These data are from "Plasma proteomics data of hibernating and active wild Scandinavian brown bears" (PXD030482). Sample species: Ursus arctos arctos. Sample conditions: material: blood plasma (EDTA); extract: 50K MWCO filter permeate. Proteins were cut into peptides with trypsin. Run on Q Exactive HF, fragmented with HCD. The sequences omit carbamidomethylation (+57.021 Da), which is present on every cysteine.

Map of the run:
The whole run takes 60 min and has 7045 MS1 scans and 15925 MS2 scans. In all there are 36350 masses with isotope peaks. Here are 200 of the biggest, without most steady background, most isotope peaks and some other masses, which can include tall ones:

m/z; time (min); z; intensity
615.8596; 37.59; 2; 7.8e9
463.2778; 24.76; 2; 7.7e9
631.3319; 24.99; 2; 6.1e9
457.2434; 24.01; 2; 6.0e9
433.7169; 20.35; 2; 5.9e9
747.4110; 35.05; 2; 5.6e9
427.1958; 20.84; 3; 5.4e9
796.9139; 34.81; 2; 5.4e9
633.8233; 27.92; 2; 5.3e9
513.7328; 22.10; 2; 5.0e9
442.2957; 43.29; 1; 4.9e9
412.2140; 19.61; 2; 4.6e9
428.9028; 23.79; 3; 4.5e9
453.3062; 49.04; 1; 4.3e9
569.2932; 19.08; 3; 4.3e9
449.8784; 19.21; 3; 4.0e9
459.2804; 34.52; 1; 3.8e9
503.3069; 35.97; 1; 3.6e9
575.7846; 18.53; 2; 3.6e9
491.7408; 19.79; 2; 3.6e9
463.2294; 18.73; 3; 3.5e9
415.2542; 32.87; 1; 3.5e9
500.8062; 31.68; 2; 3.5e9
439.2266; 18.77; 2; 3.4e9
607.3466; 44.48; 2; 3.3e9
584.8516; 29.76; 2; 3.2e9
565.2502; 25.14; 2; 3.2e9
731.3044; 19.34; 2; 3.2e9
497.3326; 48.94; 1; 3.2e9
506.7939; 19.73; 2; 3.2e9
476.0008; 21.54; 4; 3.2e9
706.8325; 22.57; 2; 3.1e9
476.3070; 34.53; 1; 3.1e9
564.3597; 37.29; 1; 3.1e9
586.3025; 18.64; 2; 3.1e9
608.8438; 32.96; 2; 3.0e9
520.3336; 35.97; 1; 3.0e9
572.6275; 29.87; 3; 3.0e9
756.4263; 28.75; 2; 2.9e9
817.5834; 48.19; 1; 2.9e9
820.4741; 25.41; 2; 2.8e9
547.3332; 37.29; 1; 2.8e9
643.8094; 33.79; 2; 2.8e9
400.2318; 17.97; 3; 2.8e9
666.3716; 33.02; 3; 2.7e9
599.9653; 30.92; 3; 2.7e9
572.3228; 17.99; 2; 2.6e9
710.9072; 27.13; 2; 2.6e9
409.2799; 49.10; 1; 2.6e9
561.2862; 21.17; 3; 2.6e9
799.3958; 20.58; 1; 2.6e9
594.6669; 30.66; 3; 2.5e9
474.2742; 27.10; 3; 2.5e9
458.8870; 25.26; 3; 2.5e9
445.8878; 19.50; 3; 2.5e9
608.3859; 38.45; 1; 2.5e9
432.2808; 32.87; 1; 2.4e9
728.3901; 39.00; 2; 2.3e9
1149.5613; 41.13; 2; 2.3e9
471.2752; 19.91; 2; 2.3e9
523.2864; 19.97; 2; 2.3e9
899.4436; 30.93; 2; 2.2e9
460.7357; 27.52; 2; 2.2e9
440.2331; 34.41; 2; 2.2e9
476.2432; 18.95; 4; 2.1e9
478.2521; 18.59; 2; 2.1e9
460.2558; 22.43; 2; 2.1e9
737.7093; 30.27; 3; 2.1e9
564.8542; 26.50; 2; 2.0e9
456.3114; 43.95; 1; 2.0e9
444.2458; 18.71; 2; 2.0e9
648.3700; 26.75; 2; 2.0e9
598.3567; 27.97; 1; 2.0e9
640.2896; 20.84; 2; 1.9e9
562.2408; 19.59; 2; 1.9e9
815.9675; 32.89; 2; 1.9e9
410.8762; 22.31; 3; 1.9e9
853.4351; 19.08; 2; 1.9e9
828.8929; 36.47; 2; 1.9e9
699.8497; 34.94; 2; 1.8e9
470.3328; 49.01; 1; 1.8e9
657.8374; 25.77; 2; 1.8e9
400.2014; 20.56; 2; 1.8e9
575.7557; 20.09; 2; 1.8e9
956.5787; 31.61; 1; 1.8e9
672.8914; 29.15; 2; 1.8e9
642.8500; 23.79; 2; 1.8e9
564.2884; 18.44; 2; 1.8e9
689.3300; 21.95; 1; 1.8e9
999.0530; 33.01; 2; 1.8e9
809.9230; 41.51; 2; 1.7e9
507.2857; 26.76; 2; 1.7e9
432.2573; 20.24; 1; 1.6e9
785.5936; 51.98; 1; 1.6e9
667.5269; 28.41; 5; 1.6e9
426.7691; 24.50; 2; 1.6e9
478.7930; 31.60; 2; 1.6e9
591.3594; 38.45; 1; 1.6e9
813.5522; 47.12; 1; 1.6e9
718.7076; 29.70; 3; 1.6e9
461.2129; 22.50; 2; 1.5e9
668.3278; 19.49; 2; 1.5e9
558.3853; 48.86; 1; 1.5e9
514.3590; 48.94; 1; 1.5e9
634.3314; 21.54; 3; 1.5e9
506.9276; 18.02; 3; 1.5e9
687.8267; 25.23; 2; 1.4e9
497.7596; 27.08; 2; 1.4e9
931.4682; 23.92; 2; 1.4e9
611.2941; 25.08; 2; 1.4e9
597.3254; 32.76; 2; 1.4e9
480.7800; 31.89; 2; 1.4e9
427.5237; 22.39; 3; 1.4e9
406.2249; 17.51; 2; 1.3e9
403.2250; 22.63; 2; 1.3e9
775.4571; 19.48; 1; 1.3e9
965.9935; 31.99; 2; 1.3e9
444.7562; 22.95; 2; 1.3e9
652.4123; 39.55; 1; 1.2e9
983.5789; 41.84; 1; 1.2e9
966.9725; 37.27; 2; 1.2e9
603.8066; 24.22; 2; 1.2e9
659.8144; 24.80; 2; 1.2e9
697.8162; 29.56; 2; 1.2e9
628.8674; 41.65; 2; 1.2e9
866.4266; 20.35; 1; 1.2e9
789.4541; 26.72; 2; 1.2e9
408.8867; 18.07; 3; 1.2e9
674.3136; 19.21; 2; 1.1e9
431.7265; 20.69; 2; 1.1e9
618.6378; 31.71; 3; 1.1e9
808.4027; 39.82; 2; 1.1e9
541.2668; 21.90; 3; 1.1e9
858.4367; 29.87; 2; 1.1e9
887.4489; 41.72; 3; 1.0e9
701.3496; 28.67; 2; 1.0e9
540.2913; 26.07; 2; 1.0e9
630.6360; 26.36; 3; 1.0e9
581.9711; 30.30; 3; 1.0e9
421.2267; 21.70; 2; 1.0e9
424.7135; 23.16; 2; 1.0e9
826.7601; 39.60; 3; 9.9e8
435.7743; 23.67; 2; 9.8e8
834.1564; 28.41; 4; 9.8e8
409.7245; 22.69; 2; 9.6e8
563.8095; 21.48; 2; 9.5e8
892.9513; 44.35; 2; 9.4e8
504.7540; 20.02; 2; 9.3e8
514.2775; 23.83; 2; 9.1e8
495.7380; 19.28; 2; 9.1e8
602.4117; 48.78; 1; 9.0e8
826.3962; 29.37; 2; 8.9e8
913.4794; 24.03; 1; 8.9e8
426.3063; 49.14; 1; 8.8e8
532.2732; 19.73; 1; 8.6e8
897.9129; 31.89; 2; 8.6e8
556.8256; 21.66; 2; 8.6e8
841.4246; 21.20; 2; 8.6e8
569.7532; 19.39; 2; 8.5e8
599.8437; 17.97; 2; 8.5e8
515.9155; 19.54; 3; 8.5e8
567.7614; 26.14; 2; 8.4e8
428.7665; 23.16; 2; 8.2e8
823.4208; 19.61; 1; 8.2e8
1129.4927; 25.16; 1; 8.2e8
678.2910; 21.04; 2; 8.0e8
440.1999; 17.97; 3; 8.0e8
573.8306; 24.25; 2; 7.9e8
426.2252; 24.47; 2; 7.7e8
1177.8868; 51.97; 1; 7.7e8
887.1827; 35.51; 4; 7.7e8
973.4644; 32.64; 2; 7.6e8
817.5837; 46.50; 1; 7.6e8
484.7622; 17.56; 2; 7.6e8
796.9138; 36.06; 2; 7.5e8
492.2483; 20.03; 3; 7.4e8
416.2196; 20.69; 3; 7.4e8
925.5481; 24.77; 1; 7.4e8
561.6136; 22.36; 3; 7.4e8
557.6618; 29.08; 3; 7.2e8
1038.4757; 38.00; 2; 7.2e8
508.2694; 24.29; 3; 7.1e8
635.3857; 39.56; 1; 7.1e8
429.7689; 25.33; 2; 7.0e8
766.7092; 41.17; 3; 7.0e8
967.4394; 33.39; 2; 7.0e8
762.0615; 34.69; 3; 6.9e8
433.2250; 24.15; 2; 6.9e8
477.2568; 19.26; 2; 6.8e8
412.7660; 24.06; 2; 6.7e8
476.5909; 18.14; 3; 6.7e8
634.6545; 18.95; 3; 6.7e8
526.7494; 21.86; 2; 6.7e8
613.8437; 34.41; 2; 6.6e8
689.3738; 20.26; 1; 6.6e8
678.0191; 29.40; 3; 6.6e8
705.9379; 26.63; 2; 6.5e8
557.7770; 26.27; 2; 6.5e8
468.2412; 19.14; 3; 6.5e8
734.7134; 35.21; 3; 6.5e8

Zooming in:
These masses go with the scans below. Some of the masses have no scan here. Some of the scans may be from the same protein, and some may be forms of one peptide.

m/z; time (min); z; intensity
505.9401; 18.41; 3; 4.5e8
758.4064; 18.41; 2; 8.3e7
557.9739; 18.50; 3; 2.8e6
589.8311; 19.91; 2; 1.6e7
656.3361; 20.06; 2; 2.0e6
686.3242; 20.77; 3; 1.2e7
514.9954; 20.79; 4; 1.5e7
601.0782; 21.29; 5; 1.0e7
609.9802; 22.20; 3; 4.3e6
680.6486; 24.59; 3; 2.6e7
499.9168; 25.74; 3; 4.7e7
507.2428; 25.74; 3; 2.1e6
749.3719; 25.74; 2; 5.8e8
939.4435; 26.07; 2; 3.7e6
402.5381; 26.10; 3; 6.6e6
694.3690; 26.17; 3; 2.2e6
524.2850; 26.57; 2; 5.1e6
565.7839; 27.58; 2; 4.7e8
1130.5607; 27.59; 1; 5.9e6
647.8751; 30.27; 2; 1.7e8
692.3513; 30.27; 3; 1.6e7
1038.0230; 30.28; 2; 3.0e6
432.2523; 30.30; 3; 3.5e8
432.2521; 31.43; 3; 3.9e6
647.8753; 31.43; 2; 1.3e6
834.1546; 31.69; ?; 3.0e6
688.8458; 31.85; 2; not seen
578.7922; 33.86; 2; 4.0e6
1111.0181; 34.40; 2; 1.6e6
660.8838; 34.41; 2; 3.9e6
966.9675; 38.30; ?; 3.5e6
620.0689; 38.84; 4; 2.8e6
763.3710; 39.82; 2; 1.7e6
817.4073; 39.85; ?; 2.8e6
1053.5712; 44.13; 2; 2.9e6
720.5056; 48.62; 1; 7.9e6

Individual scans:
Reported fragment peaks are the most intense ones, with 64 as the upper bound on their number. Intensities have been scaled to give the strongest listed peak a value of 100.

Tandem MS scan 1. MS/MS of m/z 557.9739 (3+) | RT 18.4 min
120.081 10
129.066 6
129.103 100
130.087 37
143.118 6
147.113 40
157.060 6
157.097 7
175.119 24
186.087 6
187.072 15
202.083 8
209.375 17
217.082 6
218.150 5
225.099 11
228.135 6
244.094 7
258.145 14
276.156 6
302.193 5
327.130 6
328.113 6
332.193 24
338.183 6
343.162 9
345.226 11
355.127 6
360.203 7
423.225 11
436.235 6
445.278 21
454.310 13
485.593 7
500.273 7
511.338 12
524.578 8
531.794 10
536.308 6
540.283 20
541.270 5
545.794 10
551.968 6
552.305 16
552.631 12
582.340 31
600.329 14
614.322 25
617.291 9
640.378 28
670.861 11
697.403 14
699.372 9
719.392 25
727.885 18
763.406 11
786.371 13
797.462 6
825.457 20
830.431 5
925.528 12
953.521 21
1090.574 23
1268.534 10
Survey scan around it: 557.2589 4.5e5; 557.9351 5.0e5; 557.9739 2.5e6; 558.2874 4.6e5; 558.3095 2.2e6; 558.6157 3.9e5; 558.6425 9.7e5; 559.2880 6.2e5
Explained peaks: int. GA 129.066, y1-H2O 129.103, y1-NH3 130.087, y1 147.113, int. GQ 186.087, int. GE 187.072, y2 218.150, int. LGG 228.135, int. GEG 244.094, y3-NH3 258.145, y4 332.193, y7^2 360.203, y5 445.278, b4 454.310, b5 511.338, b10^2 545.794, precursor-H2O^3 551.968, precursor-NH3^3 552.305, y6 582.340, b11^2 614.322, b6 640.378, b12^2 670.861, b7 697.403, b13^2 699.372, y7 719.392, b14^2 727.885, b15^2 763.406, a8 797.462, b8 825.457, y8-NH3 830.431, a9 925.528, b9 953.521, b10 1090.574
Ranked matches:
1) RLAIGEGQQHHLGGAK (prob. 0.99)
Protein: Fibrinogen gamma chain (FGG, A0A452RFM3, Ursus americanus)

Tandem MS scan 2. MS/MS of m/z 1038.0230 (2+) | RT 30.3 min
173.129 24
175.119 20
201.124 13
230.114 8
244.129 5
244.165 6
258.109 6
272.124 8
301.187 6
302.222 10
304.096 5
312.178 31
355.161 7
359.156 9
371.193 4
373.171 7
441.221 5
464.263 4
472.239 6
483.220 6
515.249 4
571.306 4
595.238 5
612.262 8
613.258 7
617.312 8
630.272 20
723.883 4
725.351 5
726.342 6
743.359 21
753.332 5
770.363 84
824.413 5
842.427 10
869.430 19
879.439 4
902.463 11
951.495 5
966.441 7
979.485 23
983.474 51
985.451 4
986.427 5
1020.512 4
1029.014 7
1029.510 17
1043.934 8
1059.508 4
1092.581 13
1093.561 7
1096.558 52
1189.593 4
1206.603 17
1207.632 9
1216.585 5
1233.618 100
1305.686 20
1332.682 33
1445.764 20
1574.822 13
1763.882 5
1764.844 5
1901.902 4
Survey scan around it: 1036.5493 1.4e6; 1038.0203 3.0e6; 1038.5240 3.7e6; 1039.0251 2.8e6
Explained peaks: int. VT-CO 173.129, y1 175.119, int. VT 201.124, int. TQ 230.114, a3 244.129, int. QE 258.109, b3 272.124, y2 312.178, b4-H2O 355.161, int. TQE 359.156, int. QEL 371.193, b4 373.171, y3 441.221, int. VHLN 464.263, int. TQEL 472.239, b5-H2O 483.220, b6-H2O 612.262, y10^2 617.312, b6 630.272, b7-H2O 725.351, b7 743.359, y6-NH3 753.332, y6 770.363, b8-H2O 824.413, b8 842.427, y7 869.430, y15^2 902.463, a9 951.495, y8-NH3 966.441, b9 979.485, y8 983.474, precursor-H2O^2 1029.014, precursor-NH3^2 1029.510, y9 1096.558, b11-NH3 1189.593, b11 1206.603, y10-NH3 1216.585, y10 1233.618, b12 1305.686, y11 1332.682, y12 1445.764, y13 1574.822
Ranked matches:
1) DGVTQELVHLNVPTMEHR (prob. 0.75)

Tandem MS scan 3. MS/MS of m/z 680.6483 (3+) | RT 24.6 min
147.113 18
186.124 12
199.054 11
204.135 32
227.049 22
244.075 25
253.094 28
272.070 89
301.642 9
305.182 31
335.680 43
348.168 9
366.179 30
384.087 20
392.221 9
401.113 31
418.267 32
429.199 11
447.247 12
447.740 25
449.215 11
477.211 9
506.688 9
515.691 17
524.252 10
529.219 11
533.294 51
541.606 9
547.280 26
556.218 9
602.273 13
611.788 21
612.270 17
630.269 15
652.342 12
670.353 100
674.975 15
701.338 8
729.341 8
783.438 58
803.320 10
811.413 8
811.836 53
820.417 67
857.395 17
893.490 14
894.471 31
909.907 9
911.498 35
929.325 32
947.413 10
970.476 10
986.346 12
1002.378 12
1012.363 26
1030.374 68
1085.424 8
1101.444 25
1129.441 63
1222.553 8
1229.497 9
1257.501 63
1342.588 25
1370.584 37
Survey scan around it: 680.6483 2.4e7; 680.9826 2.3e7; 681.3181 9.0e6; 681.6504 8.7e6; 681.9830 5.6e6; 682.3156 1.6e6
Explained peaks: y1 147.113, y2-H2O 186.124, y2 204.135, a2 244.075, int. HD 253.094, b2 272.070, y3 305.182, y6^2 335.680, int. IHD 366.179, b3-NH3 384.087, y7^2 392.221, b3 401.113, y4 418.267, y8-H2O^2 447.247, y8-NH3^2 447.740, b8-H2O^2 506.688, b8^2 515.691, int. PCRD 529.219, y5 533.294, y14^3 547.280, b9-H2O^2 556.218, int. PCRDT 630.269, y6-H2O 652.342, y6 670.353, precursor-NH3^3 674.975, int. PCRDTV 729.341, y7 783.438, b13-NH3^2 803.320, y14-H2O^2 811.413, b13^2 811.836, y14^2 820.417, y8-H2O 893.490, y8-NH3 894.471, b15-H2O^2 909.907, y8 911.498, b7 929.325, b16^2 947.413, a8 1002.378, b8-H2O 1012.363, b8 1030.374, a9 1101.444, b9 1129.441, a10 1229.497, b10 1257.501, a11 1342.588, b11 1370.584
Ranked matches:
1) CQ(-17.03)EPCRDTVQIHDITGK (prob. 0.75)
Protein: Fibrinogen gamma chain (FGG, A0A452RFM3, Ursus americanus), if the peptide is right

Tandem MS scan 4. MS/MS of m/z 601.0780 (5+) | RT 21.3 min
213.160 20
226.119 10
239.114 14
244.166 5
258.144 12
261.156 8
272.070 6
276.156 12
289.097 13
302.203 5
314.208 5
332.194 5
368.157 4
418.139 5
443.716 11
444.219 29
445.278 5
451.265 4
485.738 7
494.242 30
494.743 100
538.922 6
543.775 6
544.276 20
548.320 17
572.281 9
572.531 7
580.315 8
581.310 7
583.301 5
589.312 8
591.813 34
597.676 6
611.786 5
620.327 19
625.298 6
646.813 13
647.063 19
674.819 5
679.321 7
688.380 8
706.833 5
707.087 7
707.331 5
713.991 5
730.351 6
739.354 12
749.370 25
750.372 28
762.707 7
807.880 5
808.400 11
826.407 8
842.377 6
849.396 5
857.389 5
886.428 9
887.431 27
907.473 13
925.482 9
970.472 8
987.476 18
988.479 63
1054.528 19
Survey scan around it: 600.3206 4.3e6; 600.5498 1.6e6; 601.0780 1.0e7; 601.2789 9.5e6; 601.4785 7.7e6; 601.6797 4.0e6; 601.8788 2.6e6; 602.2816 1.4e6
Explained peaks: y2 261.156, b2-NH3 272.070, b2 289.097, y3 332.194, b3 418.139, y4 445.278, y14^3 538.922, precursor-NH3^5 597.676, y11^2 625.298, y13-H2O^2 730.351, y13^2 739.354, y14^2 807.880
Ranked matches:
1) CQEPCRDTVQIHDITGKDCQDIANK (prob. 0.90)
Protein: Fibrinogen gamma chain (FGG, A0A452RFM3, Ursus americanus)

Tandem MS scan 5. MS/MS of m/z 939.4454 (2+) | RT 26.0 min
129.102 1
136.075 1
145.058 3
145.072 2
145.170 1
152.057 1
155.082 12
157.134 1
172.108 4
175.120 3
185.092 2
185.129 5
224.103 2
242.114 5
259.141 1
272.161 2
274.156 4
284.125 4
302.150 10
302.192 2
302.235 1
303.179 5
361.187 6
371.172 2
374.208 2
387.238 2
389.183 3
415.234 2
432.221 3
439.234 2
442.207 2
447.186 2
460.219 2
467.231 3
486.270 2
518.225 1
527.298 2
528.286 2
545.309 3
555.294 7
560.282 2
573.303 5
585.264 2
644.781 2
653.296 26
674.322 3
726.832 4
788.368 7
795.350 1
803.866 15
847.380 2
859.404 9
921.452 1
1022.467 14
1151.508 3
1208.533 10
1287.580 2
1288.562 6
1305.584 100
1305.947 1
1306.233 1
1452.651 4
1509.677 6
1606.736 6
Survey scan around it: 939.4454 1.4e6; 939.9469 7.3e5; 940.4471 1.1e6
Explained peaks: imm(Y) 136.075, int. PG 155.082, a2 157.134, y1 175.120, int. SP 185.092, b2 185.129, int. SPG-H2O 224.103, int. SPG 242.114, b3 272.161, int. PGE 284.125, int. PGF 302.150, y2 303.179, int. SPGF 389.183, y3 432.221, int. PGEY 447.186, int. PGEYA 518.225, a6 545.309, b6-H2O 555.294, y4 560.282, b6 573.303, int. PGFPGE 585.264, y11-NH3^2 644.781, y11^2 653.296, y5 674.322, y12^2 726.832, y6 788.368, y14-NH3^2 795.350, y14^2 803.866, y15^2 847.380, y7 859.404, y8 1022.467, y9 1151.508, y10 1208.533, y11-H2O 1287.580, y11-NH3 1288.562, y11 1305.584, y12 1452.651, y13 1509.677, y14 1606.736
Ranked matches:
1) LASPGFPGEYANNQEQR (prob. 0.99)
Protein: CUB domain-containing protein (A0A452RJW8, Ursus americanus)

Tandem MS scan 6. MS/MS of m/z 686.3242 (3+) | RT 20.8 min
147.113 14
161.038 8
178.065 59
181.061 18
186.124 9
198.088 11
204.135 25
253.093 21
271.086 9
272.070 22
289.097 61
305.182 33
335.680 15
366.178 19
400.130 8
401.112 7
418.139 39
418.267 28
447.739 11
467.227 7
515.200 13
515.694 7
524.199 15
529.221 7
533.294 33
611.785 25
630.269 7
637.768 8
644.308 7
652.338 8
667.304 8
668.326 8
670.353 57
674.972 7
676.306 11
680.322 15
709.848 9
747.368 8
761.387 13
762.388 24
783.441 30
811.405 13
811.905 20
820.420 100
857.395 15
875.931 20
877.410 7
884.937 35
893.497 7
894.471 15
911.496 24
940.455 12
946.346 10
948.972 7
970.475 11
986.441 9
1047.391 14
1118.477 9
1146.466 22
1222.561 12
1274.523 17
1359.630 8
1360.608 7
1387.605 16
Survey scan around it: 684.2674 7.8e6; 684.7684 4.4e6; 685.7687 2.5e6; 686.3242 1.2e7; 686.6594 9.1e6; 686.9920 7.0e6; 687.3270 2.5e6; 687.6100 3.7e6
Against scan 4, this peptide measures about 944.40 Da lighter. Recurring here: that scan's b2 and b3. Shifted by that mass, divided by the ion's charge: that scan's y14^2 to 335.680 (y6^2 here).
Explained peaks: y1 147.113, y2-H2O 186.124, y2 204.135, int. HD 253.093, b2-H2O 271.086, b2-NH3 272.070, b2 289.097, y3 305.182, y6^2 335.680, int. IHD 366.178, b3-H2O 400.130, b3-NH3 401.112, b3 418.139, y4 418.267, y8-NH3^2 447.739, int. HDIT 467.227, b8-NH3^2 515.694, b8^2 524.199, int. PCRD 529.221, y5 533.294, int. PCRDT 630.269, b10^2 637.768, y6-H2O 652.338, y6 670.353, precursor-H2O^3 680.322, y7 783.441, y14-H2O^2 811.405, y14-NH3^2 811.905, y14^2 820.420, y15-H2O^2 875.931, y15^2 884.937, y8-NH3 894.471, y8 911.496, y16-NH3^2 940.455, b7 946.346, y16^2 948.972, b8 1047.391, a9 1118.477, b9 1146.466, b10 1274.523, b11 1387.605
Ranked matches:
1) CQEPCRDTVQIHDITGK (prob. 0.99)
Protein: Fibrinogen gamma chain (FGG, A0A452RFM3, Ursus americanus)

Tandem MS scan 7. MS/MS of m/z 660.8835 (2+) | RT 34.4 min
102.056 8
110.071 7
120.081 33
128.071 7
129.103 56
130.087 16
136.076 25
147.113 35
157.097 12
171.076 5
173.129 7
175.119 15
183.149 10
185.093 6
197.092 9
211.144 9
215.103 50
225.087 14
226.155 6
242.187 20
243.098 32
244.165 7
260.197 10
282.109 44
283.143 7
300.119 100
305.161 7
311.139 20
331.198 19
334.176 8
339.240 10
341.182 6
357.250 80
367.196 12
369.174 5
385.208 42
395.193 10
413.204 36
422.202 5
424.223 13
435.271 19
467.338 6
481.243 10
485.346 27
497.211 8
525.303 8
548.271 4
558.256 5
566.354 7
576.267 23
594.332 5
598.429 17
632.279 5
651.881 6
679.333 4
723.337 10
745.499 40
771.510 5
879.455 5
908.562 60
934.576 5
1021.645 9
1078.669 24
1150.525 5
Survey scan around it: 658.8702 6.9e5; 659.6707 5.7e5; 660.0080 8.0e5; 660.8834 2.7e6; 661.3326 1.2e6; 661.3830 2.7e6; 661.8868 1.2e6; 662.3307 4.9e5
Explained peaks: imm(E) 102.056, imm(F) 120.081, a1 128.071, y1-H2O 129.103, y1-NH3 130.087, imm(Y) 136.076, y1 147.113, int. PL-CO 183.149, int. PL 211.144, a2 215.103, b2-H2O 225.087, int. KP 226.155, y2-H2O 242.187, b2 243.098, y2 260.197, b3-H2O 282.109, int. YF-CO 283.143, b3 300.119, int. YF 311.139, int. GLY 334.176, y3-H2O 339.240, y3 357.250, a4 385.208, b4-H2O 395.193, b4 413.204, int. LYF 424.223, y4-H2O 467.338, int. GLYF 481.243, y4 485.346, a5 548.271, b5-H2O 558.256, b5 576.267, y5 598.429, precursor-H2O^2 651.881, b6 723.337, y6 745.499, y7 908.562, y8 1021.645, y9 1078.669
Ranked matches:
1) (+26.02)-ESGLYFLKPLK (prob. 0.90)
Protein: Fibrinogen gamma chain (FGG, A0A452RFM3, Ursus americanus)

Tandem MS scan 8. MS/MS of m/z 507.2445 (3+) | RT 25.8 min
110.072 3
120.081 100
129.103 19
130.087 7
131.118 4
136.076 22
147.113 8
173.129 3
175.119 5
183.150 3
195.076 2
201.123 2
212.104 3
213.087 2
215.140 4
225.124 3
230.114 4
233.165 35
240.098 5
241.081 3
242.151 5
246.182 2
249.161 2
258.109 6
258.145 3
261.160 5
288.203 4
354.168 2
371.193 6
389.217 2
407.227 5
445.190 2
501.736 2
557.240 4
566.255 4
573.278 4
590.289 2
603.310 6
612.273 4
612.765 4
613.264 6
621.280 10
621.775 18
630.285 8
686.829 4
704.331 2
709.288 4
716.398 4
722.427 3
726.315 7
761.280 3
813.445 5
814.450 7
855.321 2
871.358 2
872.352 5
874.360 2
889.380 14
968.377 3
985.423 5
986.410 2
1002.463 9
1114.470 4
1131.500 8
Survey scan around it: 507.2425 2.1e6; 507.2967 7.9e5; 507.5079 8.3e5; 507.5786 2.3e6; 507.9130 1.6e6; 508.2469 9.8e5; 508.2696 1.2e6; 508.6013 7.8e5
Explained peaks: none
Ranked matches: not identified

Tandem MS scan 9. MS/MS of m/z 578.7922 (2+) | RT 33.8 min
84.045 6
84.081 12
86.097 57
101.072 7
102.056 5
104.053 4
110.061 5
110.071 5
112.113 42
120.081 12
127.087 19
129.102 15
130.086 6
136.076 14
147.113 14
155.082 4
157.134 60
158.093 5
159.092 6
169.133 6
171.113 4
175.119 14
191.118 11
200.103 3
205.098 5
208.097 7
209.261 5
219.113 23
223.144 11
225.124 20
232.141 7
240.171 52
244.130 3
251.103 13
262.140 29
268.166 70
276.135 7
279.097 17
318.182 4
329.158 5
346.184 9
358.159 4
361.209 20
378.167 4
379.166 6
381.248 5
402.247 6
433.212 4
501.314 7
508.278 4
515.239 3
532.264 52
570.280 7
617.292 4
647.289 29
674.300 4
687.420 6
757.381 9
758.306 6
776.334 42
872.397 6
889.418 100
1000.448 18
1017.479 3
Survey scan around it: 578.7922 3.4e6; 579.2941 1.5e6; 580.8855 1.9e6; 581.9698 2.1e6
Explained peaks: imm(E-H2O) 84.045, imm(L/I) 86.097, imm(Q) 101.072, imm(E) 102.056, a1 112.113, y1-NH3 158.093, imm(W) 159.092, y1 175.119, y2 232.141, a2 240.171, b2 268.166, y3-NH3 329.158, y3 346.184, int. LED 358.159, b3 381.248, y4-NH3 515.239, y4 532.264, precursor-NH3^2 570.280, y5 647.289, y6 776.334, y7-NH3 872.397, y7 889.418, y8-NH3 1000.448, y8 1017.479
Ranked matches:
1) (+26.02)-IQLEDWNGR (prob. 0.90)
Protein: Fibrinogen gamma chain (FGG, A0A452RFM3, Ursus americanus)

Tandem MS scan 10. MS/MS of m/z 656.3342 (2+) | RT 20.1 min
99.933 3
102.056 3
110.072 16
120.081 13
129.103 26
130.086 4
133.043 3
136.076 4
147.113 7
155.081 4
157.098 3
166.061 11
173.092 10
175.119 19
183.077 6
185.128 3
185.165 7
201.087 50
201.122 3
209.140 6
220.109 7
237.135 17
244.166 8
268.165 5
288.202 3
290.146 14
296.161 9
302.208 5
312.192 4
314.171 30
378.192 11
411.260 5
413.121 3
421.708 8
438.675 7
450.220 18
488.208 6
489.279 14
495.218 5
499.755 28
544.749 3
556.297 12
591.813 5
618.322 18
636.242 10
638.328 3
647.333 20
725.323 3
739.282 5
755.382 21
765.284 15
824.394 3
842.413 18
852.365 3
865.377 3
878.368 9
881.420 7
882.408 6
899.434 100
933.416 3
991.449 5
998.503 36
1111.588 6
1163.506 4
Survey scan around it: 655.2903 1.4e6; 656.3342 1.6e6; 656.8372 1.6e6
Explained peaks: a1 102.056, imm(H) 110.072, int. VG-CO 129.103, int. VG 157.098, a2 173.092, y1 175.119, b2-H2O 183.077, int. AL 185.128, b2 201.087, y2 288.202, b3-H2O 296.161, b3 314.171, y6^2 378.192, y7^2 421.708, y8^2 450.220, y4 489.279, y9^2 499.755, y10^2 556.297, y11^2 591.813, y5 618.322, precursor-H2O^2 647.333, y6 755.382, y7 842.413, y8-H2O 881.420, y8-NH3 882.408, y8 899.434, y9 998.503, y10 1111.588
Ranked matches:
1) EALVGSHESNIR (prob. 0.99)
Protein: Fibrinogen gamma chain (FGG, A0A452RFM3, Ursus americanus)

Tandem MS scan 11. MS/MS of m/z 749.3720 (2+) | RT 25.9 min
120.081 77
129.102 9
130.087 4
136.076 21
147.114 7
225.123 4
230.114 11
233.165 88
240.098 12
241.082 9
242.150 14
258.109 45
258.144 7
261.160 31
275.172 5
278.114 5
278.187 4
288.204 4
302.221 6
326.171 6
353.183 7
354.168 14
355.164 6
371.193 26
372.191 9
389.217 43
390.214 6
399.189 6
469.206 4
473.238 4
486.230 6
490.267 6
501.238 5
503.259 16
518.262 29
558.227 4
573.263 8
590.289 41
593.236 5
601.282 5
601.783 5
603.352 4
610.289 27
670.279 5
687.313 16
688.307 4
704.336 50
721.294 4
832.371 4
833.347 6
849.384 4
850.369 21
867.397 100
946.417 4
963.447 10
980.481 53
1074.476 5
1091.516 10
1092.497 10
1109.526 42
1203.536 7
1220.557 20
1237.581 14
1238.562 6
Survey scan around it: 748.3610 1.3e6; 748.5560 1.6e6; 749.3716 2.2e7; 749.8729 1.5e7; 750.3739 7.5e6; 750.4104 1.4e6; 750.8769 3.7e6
Explained peaks: imm(F) 120.081, y1-H2O 129.102, y1-NH3 130.087, imm(Y) 136.076, y1 147.114, int. QE-CO 230.114, a2 233.165, int. QE-H2O 240.098, int. LQ 242.150, int. QE 258.109, y2-NH3 258.144, b2 261.160, y2 275.172, int. YN 278.114, int. LQE-H2O 353.183, int. LQE 371.193, b3-NH3 372.191, b3 389.217, y4-NH3 486.230, a4 490.267, b4-NH3 501.238, y4 503.259, b4 518.262, y5-NH3 573.263, y5 590.289, y10-H2O^2 610.289, y6-NH3 687.313, y6 704.336, y7-H2O 849.384, y7-NH3 850.369, y7 867.397, y8-NH3 963.447, y8 980.481, b9-H2O 1091.516, b9-NH3 1092.497, b9 1109.526, y10-NH3 1220.557, y10 1237.581
Ranked matches:
1) FLQEIYNSNNQK (prob. 0.99)
Protein: Fibrinogen gamma chain (FGG, A0A452RFM3, Ursus americanus)

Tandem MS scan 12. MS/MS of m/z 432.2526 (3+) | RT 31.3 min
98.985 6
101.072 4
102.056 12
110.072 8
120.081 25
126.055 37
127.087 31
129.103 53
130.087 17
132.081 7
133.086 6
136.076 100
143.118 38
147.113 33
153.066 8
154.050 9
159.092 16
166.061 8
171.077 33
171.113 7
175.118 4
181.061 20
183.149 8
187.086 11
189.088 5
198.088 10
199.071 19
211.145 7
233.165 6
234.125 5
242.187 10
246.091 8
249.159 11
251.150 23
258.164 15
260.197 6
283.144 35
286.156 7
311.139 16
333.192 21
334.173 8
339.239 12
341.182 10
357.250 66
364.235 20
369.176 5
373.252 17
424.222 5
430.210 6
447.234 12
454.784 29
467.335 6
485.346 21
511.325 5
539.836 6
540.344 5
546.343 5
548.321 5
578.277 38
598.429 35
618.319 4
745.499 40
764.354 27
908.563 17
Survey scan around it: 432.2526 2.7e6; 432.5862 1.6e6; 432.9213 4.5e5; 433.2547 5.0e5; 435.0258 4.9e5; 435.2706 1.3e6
Against scan 7, this peptide measures about 26.02 Da lighter. Shared peaks include scan 7's y1, y2, y3, y4, y5, y6 and y7.
Explained peaks: a1 102.056, imm(F) 120.081, y1-H2O 129.103, y1-NH3 130.087, imm(Y) 136.076, int. GL-CO 143.118, y1 147.113, int. GL 171.113, int. PL-CO 183.149, a2 189.088, b2-H2O 199.071, int. PL 211.145, y2-H2O 242.187, y2 260.197, int. YF-CO 283.144, int. YF 311.139, y3-H2O 339.239, y3 357.250, b4-H2O 369.176, y6^2 373.252, int. LYF 424.222, y7^2 454.784, y4-H2O 467.335, y4 485.346, y8^2 511.325, y9^2 539.836, y5 598.429, y6 745.499, y7 908.563
Ranked matches:
1) ESGLYFLKPLK (prob. 0.99)
Protein: Fibrinogen gamma chain (FGG, A0A452RFM3, Ursus americanus)

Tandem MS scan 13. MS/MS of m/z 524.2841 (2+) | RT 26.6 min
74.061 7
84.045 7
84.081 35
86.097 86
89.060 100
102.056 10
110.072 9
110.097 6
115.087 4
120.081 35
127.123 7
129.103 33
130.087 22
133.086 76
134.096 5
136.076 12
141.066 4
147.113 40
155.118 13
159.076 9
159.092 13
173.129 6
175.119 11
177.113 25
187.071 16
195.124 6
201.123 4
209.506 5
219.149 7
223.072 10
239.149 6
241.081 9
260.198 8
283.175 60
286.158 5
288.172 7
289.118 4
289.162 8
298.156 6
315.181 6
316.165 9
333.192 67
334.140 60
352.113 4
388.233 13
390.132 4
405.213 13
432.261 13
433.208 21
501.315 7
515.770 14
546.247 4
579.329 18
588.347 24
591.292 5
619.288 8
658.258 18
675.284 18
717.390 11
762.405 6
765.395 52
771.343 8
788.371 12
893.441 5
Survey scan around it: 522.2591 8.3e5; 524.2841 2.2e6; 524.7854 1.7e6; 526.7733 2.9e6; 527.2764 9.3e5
Explained peaks: imm(E-H2O) 84.045, imm(K-NH3) 84.081, imm(L/I) 86.097, imm(E) 102.056, a1 127.123, y1-H2O 129.103, y1-NH3 130.087, y1 147.113, b1 155.118, y2 260.198, b2 286.158, int. MEE 390.132, precursor-NH3^2 515.770, b4 546.247, b5-NH3 658.258, b5 675.284, y6 762.405, b6-NH3 771.343, b6 788.371, y7 893.441
Ranked matches:
1) (+26.02)-KMMEEIIK (prob. 0.85)
Protein: Fibrinogen gamma chain (FGG, A0A452RFM3, Ursus americanus)

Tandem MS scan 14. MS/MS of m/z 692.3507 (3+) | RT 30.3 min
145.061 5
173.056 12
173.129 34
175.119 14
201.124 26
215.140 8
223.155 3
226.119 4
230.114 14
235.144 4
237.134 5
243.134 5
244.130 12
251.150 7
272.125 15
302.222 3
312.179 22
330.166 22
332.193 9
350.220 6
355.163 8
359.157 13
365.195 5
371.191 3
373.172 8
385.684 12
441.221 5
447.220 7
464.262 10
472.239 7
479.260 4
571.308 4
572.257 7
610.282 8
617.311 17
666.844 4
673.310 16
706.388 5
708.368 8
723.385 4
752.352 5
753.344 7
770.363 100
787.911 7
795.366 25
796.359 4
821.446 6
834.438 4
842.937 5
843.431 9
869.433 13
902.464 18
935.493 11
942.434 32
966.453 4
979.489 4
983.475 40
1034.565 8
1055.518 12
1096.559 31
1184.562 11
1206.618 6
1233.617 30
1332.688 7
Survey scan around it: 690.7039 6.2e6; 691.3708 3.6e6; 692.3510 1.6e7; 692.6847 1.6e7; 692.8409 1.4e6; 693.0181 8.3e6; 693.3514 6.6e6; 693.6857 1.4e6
Explained peaks: a2 145.061, b2 173.056, int. VT-CO 173.129, y1 175.119, int. VT 201.124, int. EL-CO 215.140, int. HL-CO 223.155, int. TQ 230.114, int. VH 237.134, int. EL 243.134, a3 244.130, int. HL 251.150, b3 272.125, y2 312.179, int. LVH 350.220, b4-H2O 355.163, int. TQE 359.157, int. HLN 365.195, int. QEL 371.191, b4 373.172, y6^2 385.684, y3 441.221, int. VHLN 464.262, int. TQEL 472.239, int. ELVH 479.260, y4 572.257, y10^2 617.311, y11^2 666.844, y5 673.310, y12^2 723.385, y6-H2O 752.352, y6-NH3 753.344, y6 770.363, y13^2 787.911, y14-H2O^2 842.937, y14-NH3^2 843.431, y7 869.433, y15^2 902.464, y8-NH3 966.453, b9 979.489, y8 983.475, y9 1096.559, b11 1206.618, y10 1233.617, y11 1332.688
Ranked matches:
1) DGVTQELVHLNVPTMEHR (prob. 0.75)

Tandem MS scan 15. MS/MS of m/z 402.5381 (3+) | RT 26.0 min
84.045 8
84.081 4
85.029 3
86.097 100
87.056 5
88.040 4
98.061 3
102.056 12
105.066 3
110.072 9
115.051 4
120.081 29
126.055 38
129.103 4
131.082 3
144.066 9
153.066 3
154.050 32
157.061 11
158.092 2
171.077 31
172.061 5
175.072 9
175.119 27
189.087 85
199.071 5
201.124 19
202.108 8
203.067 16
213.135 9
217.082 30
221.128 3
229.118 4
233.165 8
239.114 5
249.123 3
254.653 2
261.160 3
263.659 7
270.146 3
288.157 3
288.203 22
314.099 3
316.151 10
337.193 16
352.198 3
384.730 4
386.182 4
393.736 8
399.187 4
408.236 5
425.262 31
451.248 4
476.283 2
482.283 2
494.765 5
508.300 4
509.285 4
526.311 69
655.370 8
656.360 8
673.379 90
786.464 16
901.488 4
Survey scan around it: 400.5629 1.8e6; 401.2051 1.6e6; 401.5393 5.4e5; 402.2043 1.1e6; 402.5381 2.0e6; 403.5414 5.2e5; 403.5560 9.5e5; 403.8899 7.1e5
Explained peaks: none
Ranked matches: no reliable match

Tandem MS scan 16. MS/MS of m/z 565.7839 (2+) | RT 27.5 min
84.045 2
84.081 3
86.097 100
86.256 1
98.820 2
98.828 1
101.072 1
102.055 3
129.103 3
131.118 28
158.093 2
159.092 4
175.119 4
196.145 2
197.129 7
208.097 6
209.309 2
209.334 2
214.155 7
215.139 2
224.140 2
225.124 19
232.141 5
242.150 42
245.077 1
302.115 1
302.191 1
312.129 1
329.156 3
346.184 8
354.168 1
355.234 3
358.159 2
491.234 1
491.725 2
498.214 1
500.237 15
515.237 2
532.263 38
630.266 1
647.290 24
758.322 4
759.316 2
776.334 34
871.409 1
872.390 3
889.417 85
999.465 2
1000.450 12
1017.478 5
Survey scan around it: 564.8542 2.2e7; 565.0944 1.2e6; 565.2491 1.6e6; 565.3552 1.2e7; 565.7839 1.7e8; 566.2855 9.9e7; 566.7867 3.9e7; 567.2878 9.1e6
Compared with scan 9, the neutral mass is about 26.02 Da lighter. The peaks in common include that scan's y1, y2, y3, y4, y5, y6, y7 and y8. Moved by the same mass: scan 9's b2 to 242.150, b3 to 355.234.
Explained peaks: imm(E-H2O) 84.045, imm(L/I) 86.097, imm(Q) 101.072, imm(E) 102.055, y1-NH3 158.093, imm(W) 159.092, y1 175.119, a2 214.155, b2-H2O 224.140, b2-NH3 225.124, y2 232.141, b2 242.150, int. ED 245.077, int. DW 302.115, y3-NH3 329.156, y3 346.184, b3 355.234, int. LED 358.159, y8-H2O^2 500.237, y4-NH3 515.237, y4 532.263, y5-NH3 630.266, y5 647.290, y6-H2O 758.322, y6 776.334, y7-H2O 871.409, y7-NH3 872.390, y7 889.417, y8-H2O 999.465, y8-NH3 1000.450, y8 1017.478
Ranked matches:
1) IQLEDWNGR (prob. 0.99)
Protein: Fibrinogen gamma chain (FGG, A0A452RFM3, Ursus americanus)

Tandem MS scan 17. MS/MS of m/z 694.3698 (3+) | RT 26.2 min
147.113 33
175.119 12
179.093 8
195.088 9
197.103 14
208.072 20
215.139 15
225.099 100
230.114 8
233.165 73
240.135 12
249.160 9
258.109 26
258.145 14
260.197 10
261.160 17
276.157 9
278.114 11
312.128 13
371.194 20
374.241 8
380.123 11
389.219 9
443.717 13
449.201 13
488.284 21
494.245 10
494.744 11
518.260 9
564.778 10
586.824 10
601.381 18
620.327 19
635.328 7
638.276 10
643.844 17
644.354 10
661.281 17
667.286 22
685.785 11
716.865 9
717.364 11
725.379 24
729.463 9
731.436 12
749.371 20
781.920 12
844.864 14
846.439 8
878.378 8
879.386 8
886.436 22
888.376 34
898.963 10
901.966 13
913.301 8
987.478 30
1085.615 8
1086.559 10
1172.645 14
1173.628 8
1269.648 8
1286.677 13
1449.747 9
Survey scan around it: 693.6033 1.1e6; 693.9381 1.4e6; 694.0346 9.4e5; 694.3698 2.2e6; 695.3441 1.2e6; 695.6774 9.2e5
Explained peaks: y1 147.113, a2 233.165, y2 260.197, b2 261.160, int. LQE 371.194, y3 374.241, b3 389.219, y4 488.284, b4 518.260, y10^2 586.824, y11-NH3^2 635.328, y11^2 643.844, y12-NH3^2 716.865, y12-NH3^2 isotope 717.364, y12^2 725.379, y6 729.463, y13^2 781.920, y14^2 846.439, y9 1085.615, y10 1172.645, y11-NH3 1269.648, y11 1286.677, y12 1449.747
Ranked matches:
1) FLQEIYNSNNQKINNLK with an M+1 precursor (prob. 0.99)
Protein: Fibrinogen gamma chain (FGG, A0A452RFM3, Ursus americanus)

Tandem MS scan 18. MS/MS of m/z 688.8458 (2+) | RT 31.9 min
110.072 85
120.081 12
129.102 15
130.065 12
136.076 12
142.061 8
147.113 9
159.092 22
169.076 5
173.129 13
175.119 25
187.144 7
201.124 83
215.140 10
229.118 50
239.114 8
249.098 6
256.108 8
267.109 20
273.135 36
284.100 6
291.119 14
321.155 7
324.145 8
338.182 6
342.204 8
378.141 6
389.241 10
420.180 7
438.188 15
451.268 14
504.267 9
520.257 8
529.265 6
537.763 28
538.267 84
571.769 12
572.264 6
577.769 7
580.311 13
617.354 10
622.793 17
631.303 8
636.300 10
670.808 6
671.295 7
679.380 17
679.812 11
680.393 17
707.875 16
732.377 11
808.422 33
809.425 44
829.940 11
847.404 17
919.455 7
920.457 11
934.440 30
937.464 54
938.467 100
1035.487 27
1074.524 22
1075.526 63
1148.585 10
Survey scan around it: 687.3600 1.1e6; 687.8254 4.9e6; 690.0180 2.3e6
Explained peaks: y1-H2O 129.102, y1 147.113, a2 201.124, b2 229.118, b3 342.204, y3 389.241, y4 504.267, y5 617.354, y6 732.377, y7 847.404, y8 934.440, y9 1035.487, y10 1148.585
Ranked matches:
1) DILTSN(+0.98)DIDIEK (prob. 0.99)
Protein: Apolipoprotein D (APOD, A0A452RAE8, Ursus americanus)

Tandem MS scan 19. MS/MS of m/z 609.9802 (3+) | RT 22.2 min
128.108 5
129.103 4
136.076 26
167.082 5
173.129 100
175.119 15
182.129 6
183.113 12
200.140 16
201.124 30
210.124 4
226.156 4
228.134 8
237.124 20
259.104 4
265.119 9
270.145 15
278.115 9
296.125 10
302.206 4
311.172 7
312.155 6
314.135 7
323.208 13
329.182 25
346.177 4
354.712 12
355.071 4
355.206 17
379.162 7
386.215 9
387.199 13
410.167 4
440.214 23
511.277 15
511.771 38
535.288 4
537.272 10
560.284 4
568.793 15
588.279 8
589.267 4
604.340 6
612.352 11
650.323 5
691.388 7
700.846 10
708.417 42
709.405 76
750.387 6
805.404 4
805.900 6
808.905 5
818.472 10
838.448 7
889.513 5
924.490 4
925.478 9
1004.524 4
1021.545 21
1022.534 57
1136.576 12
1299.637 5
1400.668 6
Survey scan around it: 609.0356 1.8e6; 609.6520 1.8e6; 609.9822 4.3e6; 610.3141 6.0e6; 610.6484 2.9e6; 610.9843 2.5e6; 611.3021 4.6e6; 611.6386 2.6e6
Explained peaks: imm(Y) 136.076, a2 173.129, y1 175.119, b2-H2O 183.113, int. QV-CO 200.140, b2 201.124, int. PK 226.156, int. QV 228.134, int. TY-CO 237.124, int. TY 265.119, int. YN 278.115, int. PSE-H2O 296.125, b3-H2O 311.172, b3-NH3 312.155, int. PSE 314.135, int. PPK 323.208, b3 329.182, y6^2 355.206, int. TYN 379.162, y3 387.199, y9^2 511.771, int. PPKPN(+0.98) 535.288, y10-NH3^2 560.284, y10^2 568.793, y5 612.352, y11^2 650.323, y12^2 700.846, y6 709.405, y13^2 750.387, y14-H2O^2 805.404, y14-NH3^2 805.900, y7 838.448, y8 925.478, y9-H2O 1004.524, y9 1022.534, y10 1136.576, y11 1299.637
Ranked matches:
1) SIQVTYNPSEPPKPN(+0.98)R (prob. 0.98)
Protein: Fibrinogen gamma chain (FGG, A0A452RFM3, Ursus americanus)

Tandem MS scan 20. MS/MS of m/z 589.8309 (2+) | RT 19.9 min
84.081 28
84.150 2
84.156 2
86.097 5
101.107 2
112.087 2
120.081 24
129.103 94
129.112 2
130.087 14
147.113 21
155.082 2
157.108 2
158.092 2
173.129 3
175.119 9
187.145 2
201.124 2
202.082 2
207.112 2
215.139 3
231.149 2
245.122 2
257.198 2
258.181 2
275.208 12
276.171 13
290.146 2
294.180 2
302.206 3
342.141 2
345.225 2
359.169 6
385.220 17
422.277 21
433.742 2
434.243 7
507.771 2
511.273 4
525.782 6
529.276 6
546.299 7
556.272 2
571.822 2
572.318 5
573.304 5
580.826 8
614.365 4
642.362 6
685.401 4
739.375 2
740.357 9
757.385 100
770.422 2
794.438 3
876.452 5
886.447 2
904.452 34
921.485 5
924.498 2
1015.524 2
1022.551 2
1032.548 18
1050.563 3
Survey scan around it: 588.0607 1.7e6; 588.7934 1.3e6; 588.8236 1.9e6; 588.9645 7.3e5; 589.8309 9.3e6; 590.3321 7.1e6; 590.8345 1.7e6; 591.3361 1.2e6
Explained peaks: imm(K-NH3) 84.081, imm(L/I) 86.097, imm(K) 101.107, imm(R-NH3) 112.087, imm(F) 120.081, y1-H2O 129.103, a1 129.112, y1-NH3 130.087, y1 147.113, int. SL-CO 173.129, int. SL 201.124, y2-H2O 257.198, y2-NH3 258.181, y2 275.208, int. FK 276.171, b3 385.220, y3 422.277, b9-H2O^2 507.771, b5 529.276, precursor-H2O^2 580.826, a6 614.365, b6 642.362, b7-H2O 739.375, b7-NH3 740.357, b7 757.385, y7 794.438, b8-H2O 886.447, b8 904.452, b9-NH3 1015.524, y9 1022.551, b9 1032.548
Ranked matches:
1) RLDGSLDFKK (prob. 0.99)
Protein: Fibrinogen gamma chain (FGG, A0A452RFM3, Ursus americanus)

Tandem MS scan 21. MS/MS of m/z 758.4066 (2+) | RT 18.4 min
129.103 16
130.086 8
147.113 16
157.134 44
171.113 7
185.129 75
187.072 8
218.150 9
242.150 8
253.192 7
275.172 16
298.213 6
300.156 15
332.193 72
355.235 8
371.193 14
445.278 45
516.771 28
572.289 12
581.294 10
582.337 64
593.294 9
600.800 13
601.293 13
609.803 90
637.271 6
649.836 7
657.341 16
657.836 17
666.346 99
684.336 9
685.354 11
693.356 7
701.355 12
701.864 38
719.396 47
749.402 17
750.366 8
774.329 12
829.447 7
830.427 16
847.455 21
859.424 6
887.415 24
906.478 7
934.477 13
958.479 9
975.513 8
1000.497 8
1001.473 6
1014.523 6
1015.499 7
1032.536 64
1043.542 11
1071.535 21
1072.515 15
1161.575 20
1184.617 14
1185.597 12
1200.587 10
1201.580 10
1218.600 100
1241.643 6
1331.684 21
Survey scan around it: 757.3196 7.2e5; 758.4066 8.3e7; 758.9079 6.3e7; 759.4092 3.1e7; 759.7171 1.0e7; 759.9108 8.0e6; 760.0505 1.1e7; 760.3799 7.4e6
Against scan 1, this peptide measures about 156.10 Da lighter. Recurring here: scan 1's y1, y2, y4, y5, y6 and y7. Shifted by that mass, divided by the ion's charge: that scan's b4 to 298.213 (b3 here), b5 to 355.235 (b4 here), b10 to 934.477 (b9 here), b14^2 to 649.836 (b13^2 here), b15^2 to 685.354 (b14^2 here).
Explained peaks: y1-H2O 129.103, y1-NH3 130.086, y1 147.113, a2 157.134, int. IG 171.113, b2 185.129, int. GE 187.072, y2 218.150, int. AIG 242.150, y3 275.172, b3 298.213, int. IGE 300.156, y4 332.193, b4 355.235, int. AIGE 371.193, y5 445.278, y10^2 516.771, y11-H2O^2 572.289, y11^2 581.294, y6 582.337, y12-H2O^2 600.800, y12-NH3^2 601.293, y12^2 609.803, b13^2 649.836, y13-H2O^2 657.341, y13-NH3^2 657.836, y13^2 666.346, b14^2 685.354, y14-NH3^2 693.356, y14^2 701.864, y7 719.396, precursor-H2O^2 749.402, y8-NH3 830.427, y8 847.455, a9 906.478, b9 934.477, y9-NH3 958.479, y9 975.513, y10 1032.536, a10 1043.542, b10 1071.535, y11 1161.575, b11 1184.617, y12-H2O 1200.587, y12-NH3 1201.580, y12 1218.600, b12 1241.643, y13 1331.684
Ranked matches:
1) LAIGEGQQHHLGGAK (prob. 0.99)
Protein: Fibrinogen gamma chain (FGG, A0A452RFM3, Ursus americanus)

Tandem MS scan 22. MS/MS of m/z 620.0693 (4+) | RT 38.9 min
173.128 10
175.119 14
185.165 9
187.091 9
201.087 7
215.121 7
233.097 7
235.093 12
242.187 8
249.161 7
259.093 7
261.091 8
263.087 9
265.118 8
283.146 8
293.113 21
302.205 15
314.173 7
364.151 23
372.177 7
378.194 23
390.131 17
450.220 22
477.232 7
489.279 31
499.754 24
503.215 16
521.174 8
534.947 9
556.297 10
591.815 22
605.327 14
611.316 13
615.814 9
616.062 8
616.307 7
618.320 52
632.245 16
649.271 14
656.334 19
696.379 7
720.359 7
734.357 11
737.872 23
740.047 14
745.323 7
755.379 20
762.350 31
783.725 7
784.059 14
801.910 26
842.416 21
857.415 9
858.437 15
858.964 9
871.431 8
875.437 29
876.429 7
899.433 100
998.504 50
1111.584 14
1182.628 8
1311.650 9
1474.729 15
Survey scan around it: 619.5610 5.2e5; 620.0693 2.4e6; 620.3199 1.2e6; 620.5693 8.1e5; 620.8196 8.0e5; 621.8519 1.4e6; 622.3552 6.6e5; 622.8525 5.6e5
Against scan 10, this peptide measures about 1165.59 Da heavier. Shared peaks include that scan's y7, y8, y8^2, y9, y9^2, y10, y10^2 and y11^2.
Explained peaks: y1 175.119, b3-H2O^2 187.091, int. EA 201.087, int. ME-CO 233.097, int. MM-CO 235.093, int. IK 242.187, int. EE 259.093, int. ME 261.091, int. MM 263.087, int. YE-CO 265.118, int. YE 293.113, int. EAL 314.173, int. YEA 364.151, int. EEI 372.177, y6^2 378.194, int. MEE 390.131, y8^2 450.220, int. YEAL 477.232, y4 489.279, y9^2 499.754, int. MEEI 503.215, int. MMEE 521.174, y14^3 534.947, y10^2 556.297, y11^2 591.815, precursor-NH3^4 615.814, precursor-NH3^4 isotope 616.062, precursor-NH3^4 2nd isotope 616.307, y5 618.320, b5-NH3 632.245, b5 649.271, y12^2 656.334, a6 734.357, y13^2 737.872, y19^3 740.047, b6-NH3 745.323, y6 755.379, b6 762.350, y20^3 783.725, y20^3 isotope 784.059, y14^2 801.910, y7 842.416, b7 875.437, y8 899.433, y9 998.504, y10 1111.584, y11 1182.628, y13 1474.729
Ranked matches:
1) KMMEEIIKYEALVGSHESNIR (prob. 0.99)
Protein: Fibrinogen gamma chain (FGG, A0A452RFM3, Ursus americanus)

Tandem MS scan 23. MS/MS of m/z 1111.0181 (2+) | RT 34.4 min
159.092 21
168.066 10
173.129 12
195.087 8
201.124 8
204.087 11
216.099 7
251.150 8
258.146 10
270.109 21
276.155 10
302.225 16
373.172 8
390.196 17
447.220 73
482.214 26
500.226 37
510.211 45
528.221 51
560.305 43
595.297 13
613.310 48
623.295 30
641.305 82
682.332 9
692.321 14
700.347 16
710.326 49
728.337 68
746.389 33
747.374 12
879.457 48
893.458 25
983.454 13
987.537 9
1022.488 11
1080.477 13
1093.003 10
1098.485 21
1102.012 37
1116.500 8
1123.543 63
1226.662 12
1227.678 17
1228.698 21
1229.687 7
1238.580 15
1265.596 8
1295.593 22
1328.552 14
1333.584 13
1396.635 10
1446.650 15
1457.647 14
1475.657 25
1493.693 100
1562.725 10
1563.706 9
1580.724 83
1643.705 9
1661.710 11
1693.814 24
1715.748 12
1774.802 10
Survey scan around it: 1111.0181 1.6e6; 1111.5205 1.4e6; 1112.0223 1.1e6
Explained peaks: imm(W) 159.092, int. LS-CO 173.129, int. GH 195.087, int. LS 201.124, int. HL 251.150, y2-H2O 258.146, y2 276.155, y3-NH3 373.172, y3 390.196, y4 447.220, a5 500.226, b5-H2O 510.211, b5 528.221, y5 560.305, a6 613.310, b6-H2O 623.295, b6 641.305, a7 700.347, b7-H2O 710.326, b7 728.337, y6 746.389, y7 893.458, b10 983.454, y8 1022.488, b11-H2O 1080.477, b11 1098.485, precursor-H2O^2 1102.012, y9 1123.543, y10 1238.580, y11 1295.593, y12 1396.635, b14-H2O 1457.647, b14 1475.657, y13 1493.693, y14-H2O 1562.725, y14-NH3 1563.706, y14 1580.724, b15-H2O 1643.705, b15 1661.710, y15 1693.814, b16 1774.802
Ranked matches:
1) EGFGHLSPTGN(+0.98)TEFWLGNEK (prob. 0.99)
Protein: Fibrinogen gamma chain (FGG, A0A452RFM3, Ursus americanus)

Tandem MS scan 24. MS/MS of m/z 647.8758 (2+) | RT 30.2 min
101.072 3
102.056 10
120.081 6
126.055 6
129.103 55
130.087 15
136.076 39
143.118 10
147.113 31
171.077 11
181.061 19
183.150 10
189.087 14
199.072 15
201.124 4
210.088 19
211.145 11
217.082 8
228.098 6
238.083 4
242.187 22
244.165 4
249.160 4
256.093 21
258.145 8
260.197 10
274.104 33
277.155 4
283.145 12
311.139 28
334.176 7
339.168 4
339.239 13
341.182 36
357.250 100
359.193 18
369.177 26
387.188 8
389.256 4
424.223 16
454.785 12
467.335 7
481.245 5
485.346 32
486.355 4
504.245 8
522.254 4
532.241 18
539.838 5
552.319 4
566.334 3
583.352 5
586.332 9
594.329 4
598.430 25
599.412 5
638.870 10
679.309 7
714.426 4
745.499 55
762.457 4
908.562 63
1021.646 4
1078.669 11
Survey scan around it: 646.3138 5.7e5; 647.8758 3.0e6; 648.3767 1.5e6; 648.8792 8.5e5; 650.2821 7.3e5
The same neutral mass as scan 12, at another charge. Recurring here: that scan's y2, y3, y4, y5, y6, y7, y7^2 and y9^2.
Explained peaks: a1 102.056, imm(F) 120.081, y1-H2O 129.103, y1-NH3 130.087, imm(Y) 136.076, y1 147.113, int. PL-CO 183.150, a2 189.087, b2-H2O 199.072, int. PL 211.145, b2 217.082, y2-H2O 242.187, int. LY-CO 249.160, b3-H2O 256.093, int. SGL 258.145, y2 260.197, b3 274.104, int. LY 277.155, int. YF-CO 283.145, int. YF 311.139, int. GLY 334.176, y3-H2O 339.239, y3 357.250, a4 359.193, b4-H2O 369.177, b4 387.188, int. FLK 389.256, int. LYF 424.223, y7^2 454.785, y4-H2O 467.335, int. GLYF 481.245, y4 485.346, b5-H2O 532.241, y9^2 539.838, int. YFLK 552.319, y10^2 583.352, y5 598.430, precursor-H2O^2 638.870, b6-H2O 679.309, y6 745.499, y7 908.562, y8 1021.646, y9 1078.669
Ranked matches:
1) ESGLYFLKPLK (prob. 0.99)
Protein: Fibrinogen gamma chain (FGG, A0A452RFM3, Ursus americanus)

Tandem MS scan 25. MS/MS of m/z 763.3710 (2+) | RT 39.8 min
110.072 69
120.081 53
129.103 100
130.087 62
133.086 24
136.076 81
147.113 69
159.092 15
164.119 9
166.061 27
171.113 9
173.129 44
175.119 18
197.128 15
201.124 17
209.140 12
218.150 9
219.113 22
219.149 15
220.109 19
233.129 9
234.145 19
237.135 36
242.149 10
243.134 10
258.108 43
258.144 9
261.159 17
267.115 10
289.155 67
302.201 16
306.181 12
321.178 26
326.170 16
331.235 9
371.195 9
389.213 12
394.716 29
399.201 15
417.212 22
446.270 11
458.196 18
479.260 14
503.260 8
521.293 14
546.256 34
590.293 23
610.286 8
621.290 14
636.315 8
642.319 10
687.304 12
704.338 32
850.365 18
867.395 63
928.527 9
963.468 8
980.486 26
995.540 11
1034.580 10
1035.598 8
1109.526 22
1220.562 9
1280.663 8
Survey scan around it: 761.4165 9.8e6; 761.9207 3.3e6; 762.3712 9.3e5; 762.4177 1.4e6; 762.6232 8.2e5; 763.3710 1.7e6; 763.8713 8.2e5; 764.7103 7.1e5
Relative to scan 11, this peptide measures about 28.00 Da heavier. The peaks in common include scan 11's y1, y4, y5, y6, y7 and y8. Moved by the same mass: that scan's b2 to 289.155, b3 to 417.212, b4 to 546.256.
Explained peaks: imm(F) 120.081, y1-H2O 129.103, y1-NH3 130.087, imm(Y) 136.076, y1 147.113, int. LQ 242.149, int. EI 243.134, int. QE 258.108, y2-NH3 258.144, a2 261.159, b2 289.155, int. LQE 371.195, y3 389.213, b3-H2O 399.201, b3 417.212, y4 503.260, b4 546.256, y5 590.293, y10-H2O^2 610.286, b5-NH3 642.319, y6-NH3 687.304, y6 704.338, y7-NH3 850.365, y7 867.395, y8-NH3 963.468, y8 980.486, y9 1109.526, y10-NH3 1220.562
Ranked matches:
1) (+27.99)-FLQEIYNSNNQK (prob. 0.80)
Protein: Fibrinogen gamma chain (FGG, A0A452RFM3, Ursus americanus), if the peptide is right

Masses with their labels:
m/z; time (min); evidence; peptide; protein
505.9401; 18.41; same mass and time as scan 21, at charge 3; LAIGEGQQHHLGGAK; FGG
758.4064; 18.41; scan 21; LAIGEGQQHHLGGAK; FGG
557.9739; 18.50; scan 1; RLAIGEGQQHHLGGAK; FGG
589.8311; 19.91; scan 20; RLDGSLDFKK; FGG
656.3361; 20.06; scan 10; EALVGSHESNIR; FGG
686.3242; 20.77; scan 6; CQEPCRDTVQIHDITGK; FGG
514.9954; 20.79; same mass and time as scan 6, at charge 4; CQEPCRDTVQIHDITGK; FGG
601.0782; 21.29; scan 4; CQEPCRDTVQIHDITGKDCQDIANK; FGG
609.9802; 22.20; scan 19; SIQVTYNPSEPPKPN(+0.98)R; FGG
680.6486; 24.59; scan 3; CQ(-17.03)EPCRDTVQIHDITGK (uncertain); FGG, if the peptide is right
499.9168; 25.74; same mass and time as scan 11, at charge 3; FLQEIYNSNNQK; FGG
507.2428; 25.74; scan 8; unassigned; -
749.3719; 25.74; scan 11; FLQEIYNSNNQK; FGG
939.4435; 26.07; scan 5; LASPGFPGEYANNQEQR; CUB domain-containing protein (A0A452RJW8)
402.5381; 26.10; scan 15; unassigned; -
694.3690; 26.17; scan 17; FLQEIYNSNNQKINNLK with an M+1 precursor; FGG
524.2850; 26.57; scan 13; (+26.02)-KMMEEIIK; FGG
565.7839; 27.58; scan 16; IQLEDWNGR; FGG
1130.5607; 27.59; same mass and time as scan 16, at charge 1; IQLEDWNGR; FGG
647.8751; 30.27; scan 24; ESGLYFLKPLK; FGG
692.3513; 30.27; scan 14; DGVTQELVHLNVPTMEHR (uncertain); -
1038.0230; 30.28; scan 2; DGVTQELVHLNVPTMEHR (uncertain); -
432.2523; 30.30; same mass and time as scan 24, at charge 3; ESGLYFLKPLK; FGG
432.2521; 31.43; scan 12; ESGLYFLKPLK; FGG
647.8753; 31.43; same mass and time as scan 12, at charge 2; ESGLYFLKPLK; FGG
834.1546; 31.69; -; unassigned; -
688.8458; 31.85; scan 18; DILTSN(+0.98)DIDIEK; APOD
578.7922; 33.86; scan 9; (+26.02)-IQLEDWNGR; FGG
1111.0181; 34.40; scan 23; EGFGHLSPTGN(+0.98)TEFWLGNEK; FGG
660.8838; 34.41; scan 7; (+26.02)-ESGLYFLKPLK; FGG
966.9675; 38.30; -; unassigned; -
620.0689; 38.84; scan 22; KMMEEIIKYEALVGSHESNIR; FGG
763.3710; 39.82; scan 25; (+27.99)-FLQEIYNSNNQK (uncertain); FGG, if the peptide is right
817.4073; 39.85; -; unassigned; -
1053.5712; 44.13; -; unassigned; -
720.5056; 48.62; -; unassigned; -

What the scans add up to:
- Scans 1, 4, 6, 7, 9, 10, 11, 12, 13, 16, 17, 19, 20, 21, 22, 23 and 24: 14 peptides of Fibrinogen gamma chain (FGG, A0A452RFM3, Ursus americanus). These scans cover residues 89-104, 114-151, 161-185, 189-199, 223-232, 239-258, 274-282 and 417-432 of its 437 residues. Scans 3 and 25 may belong here too.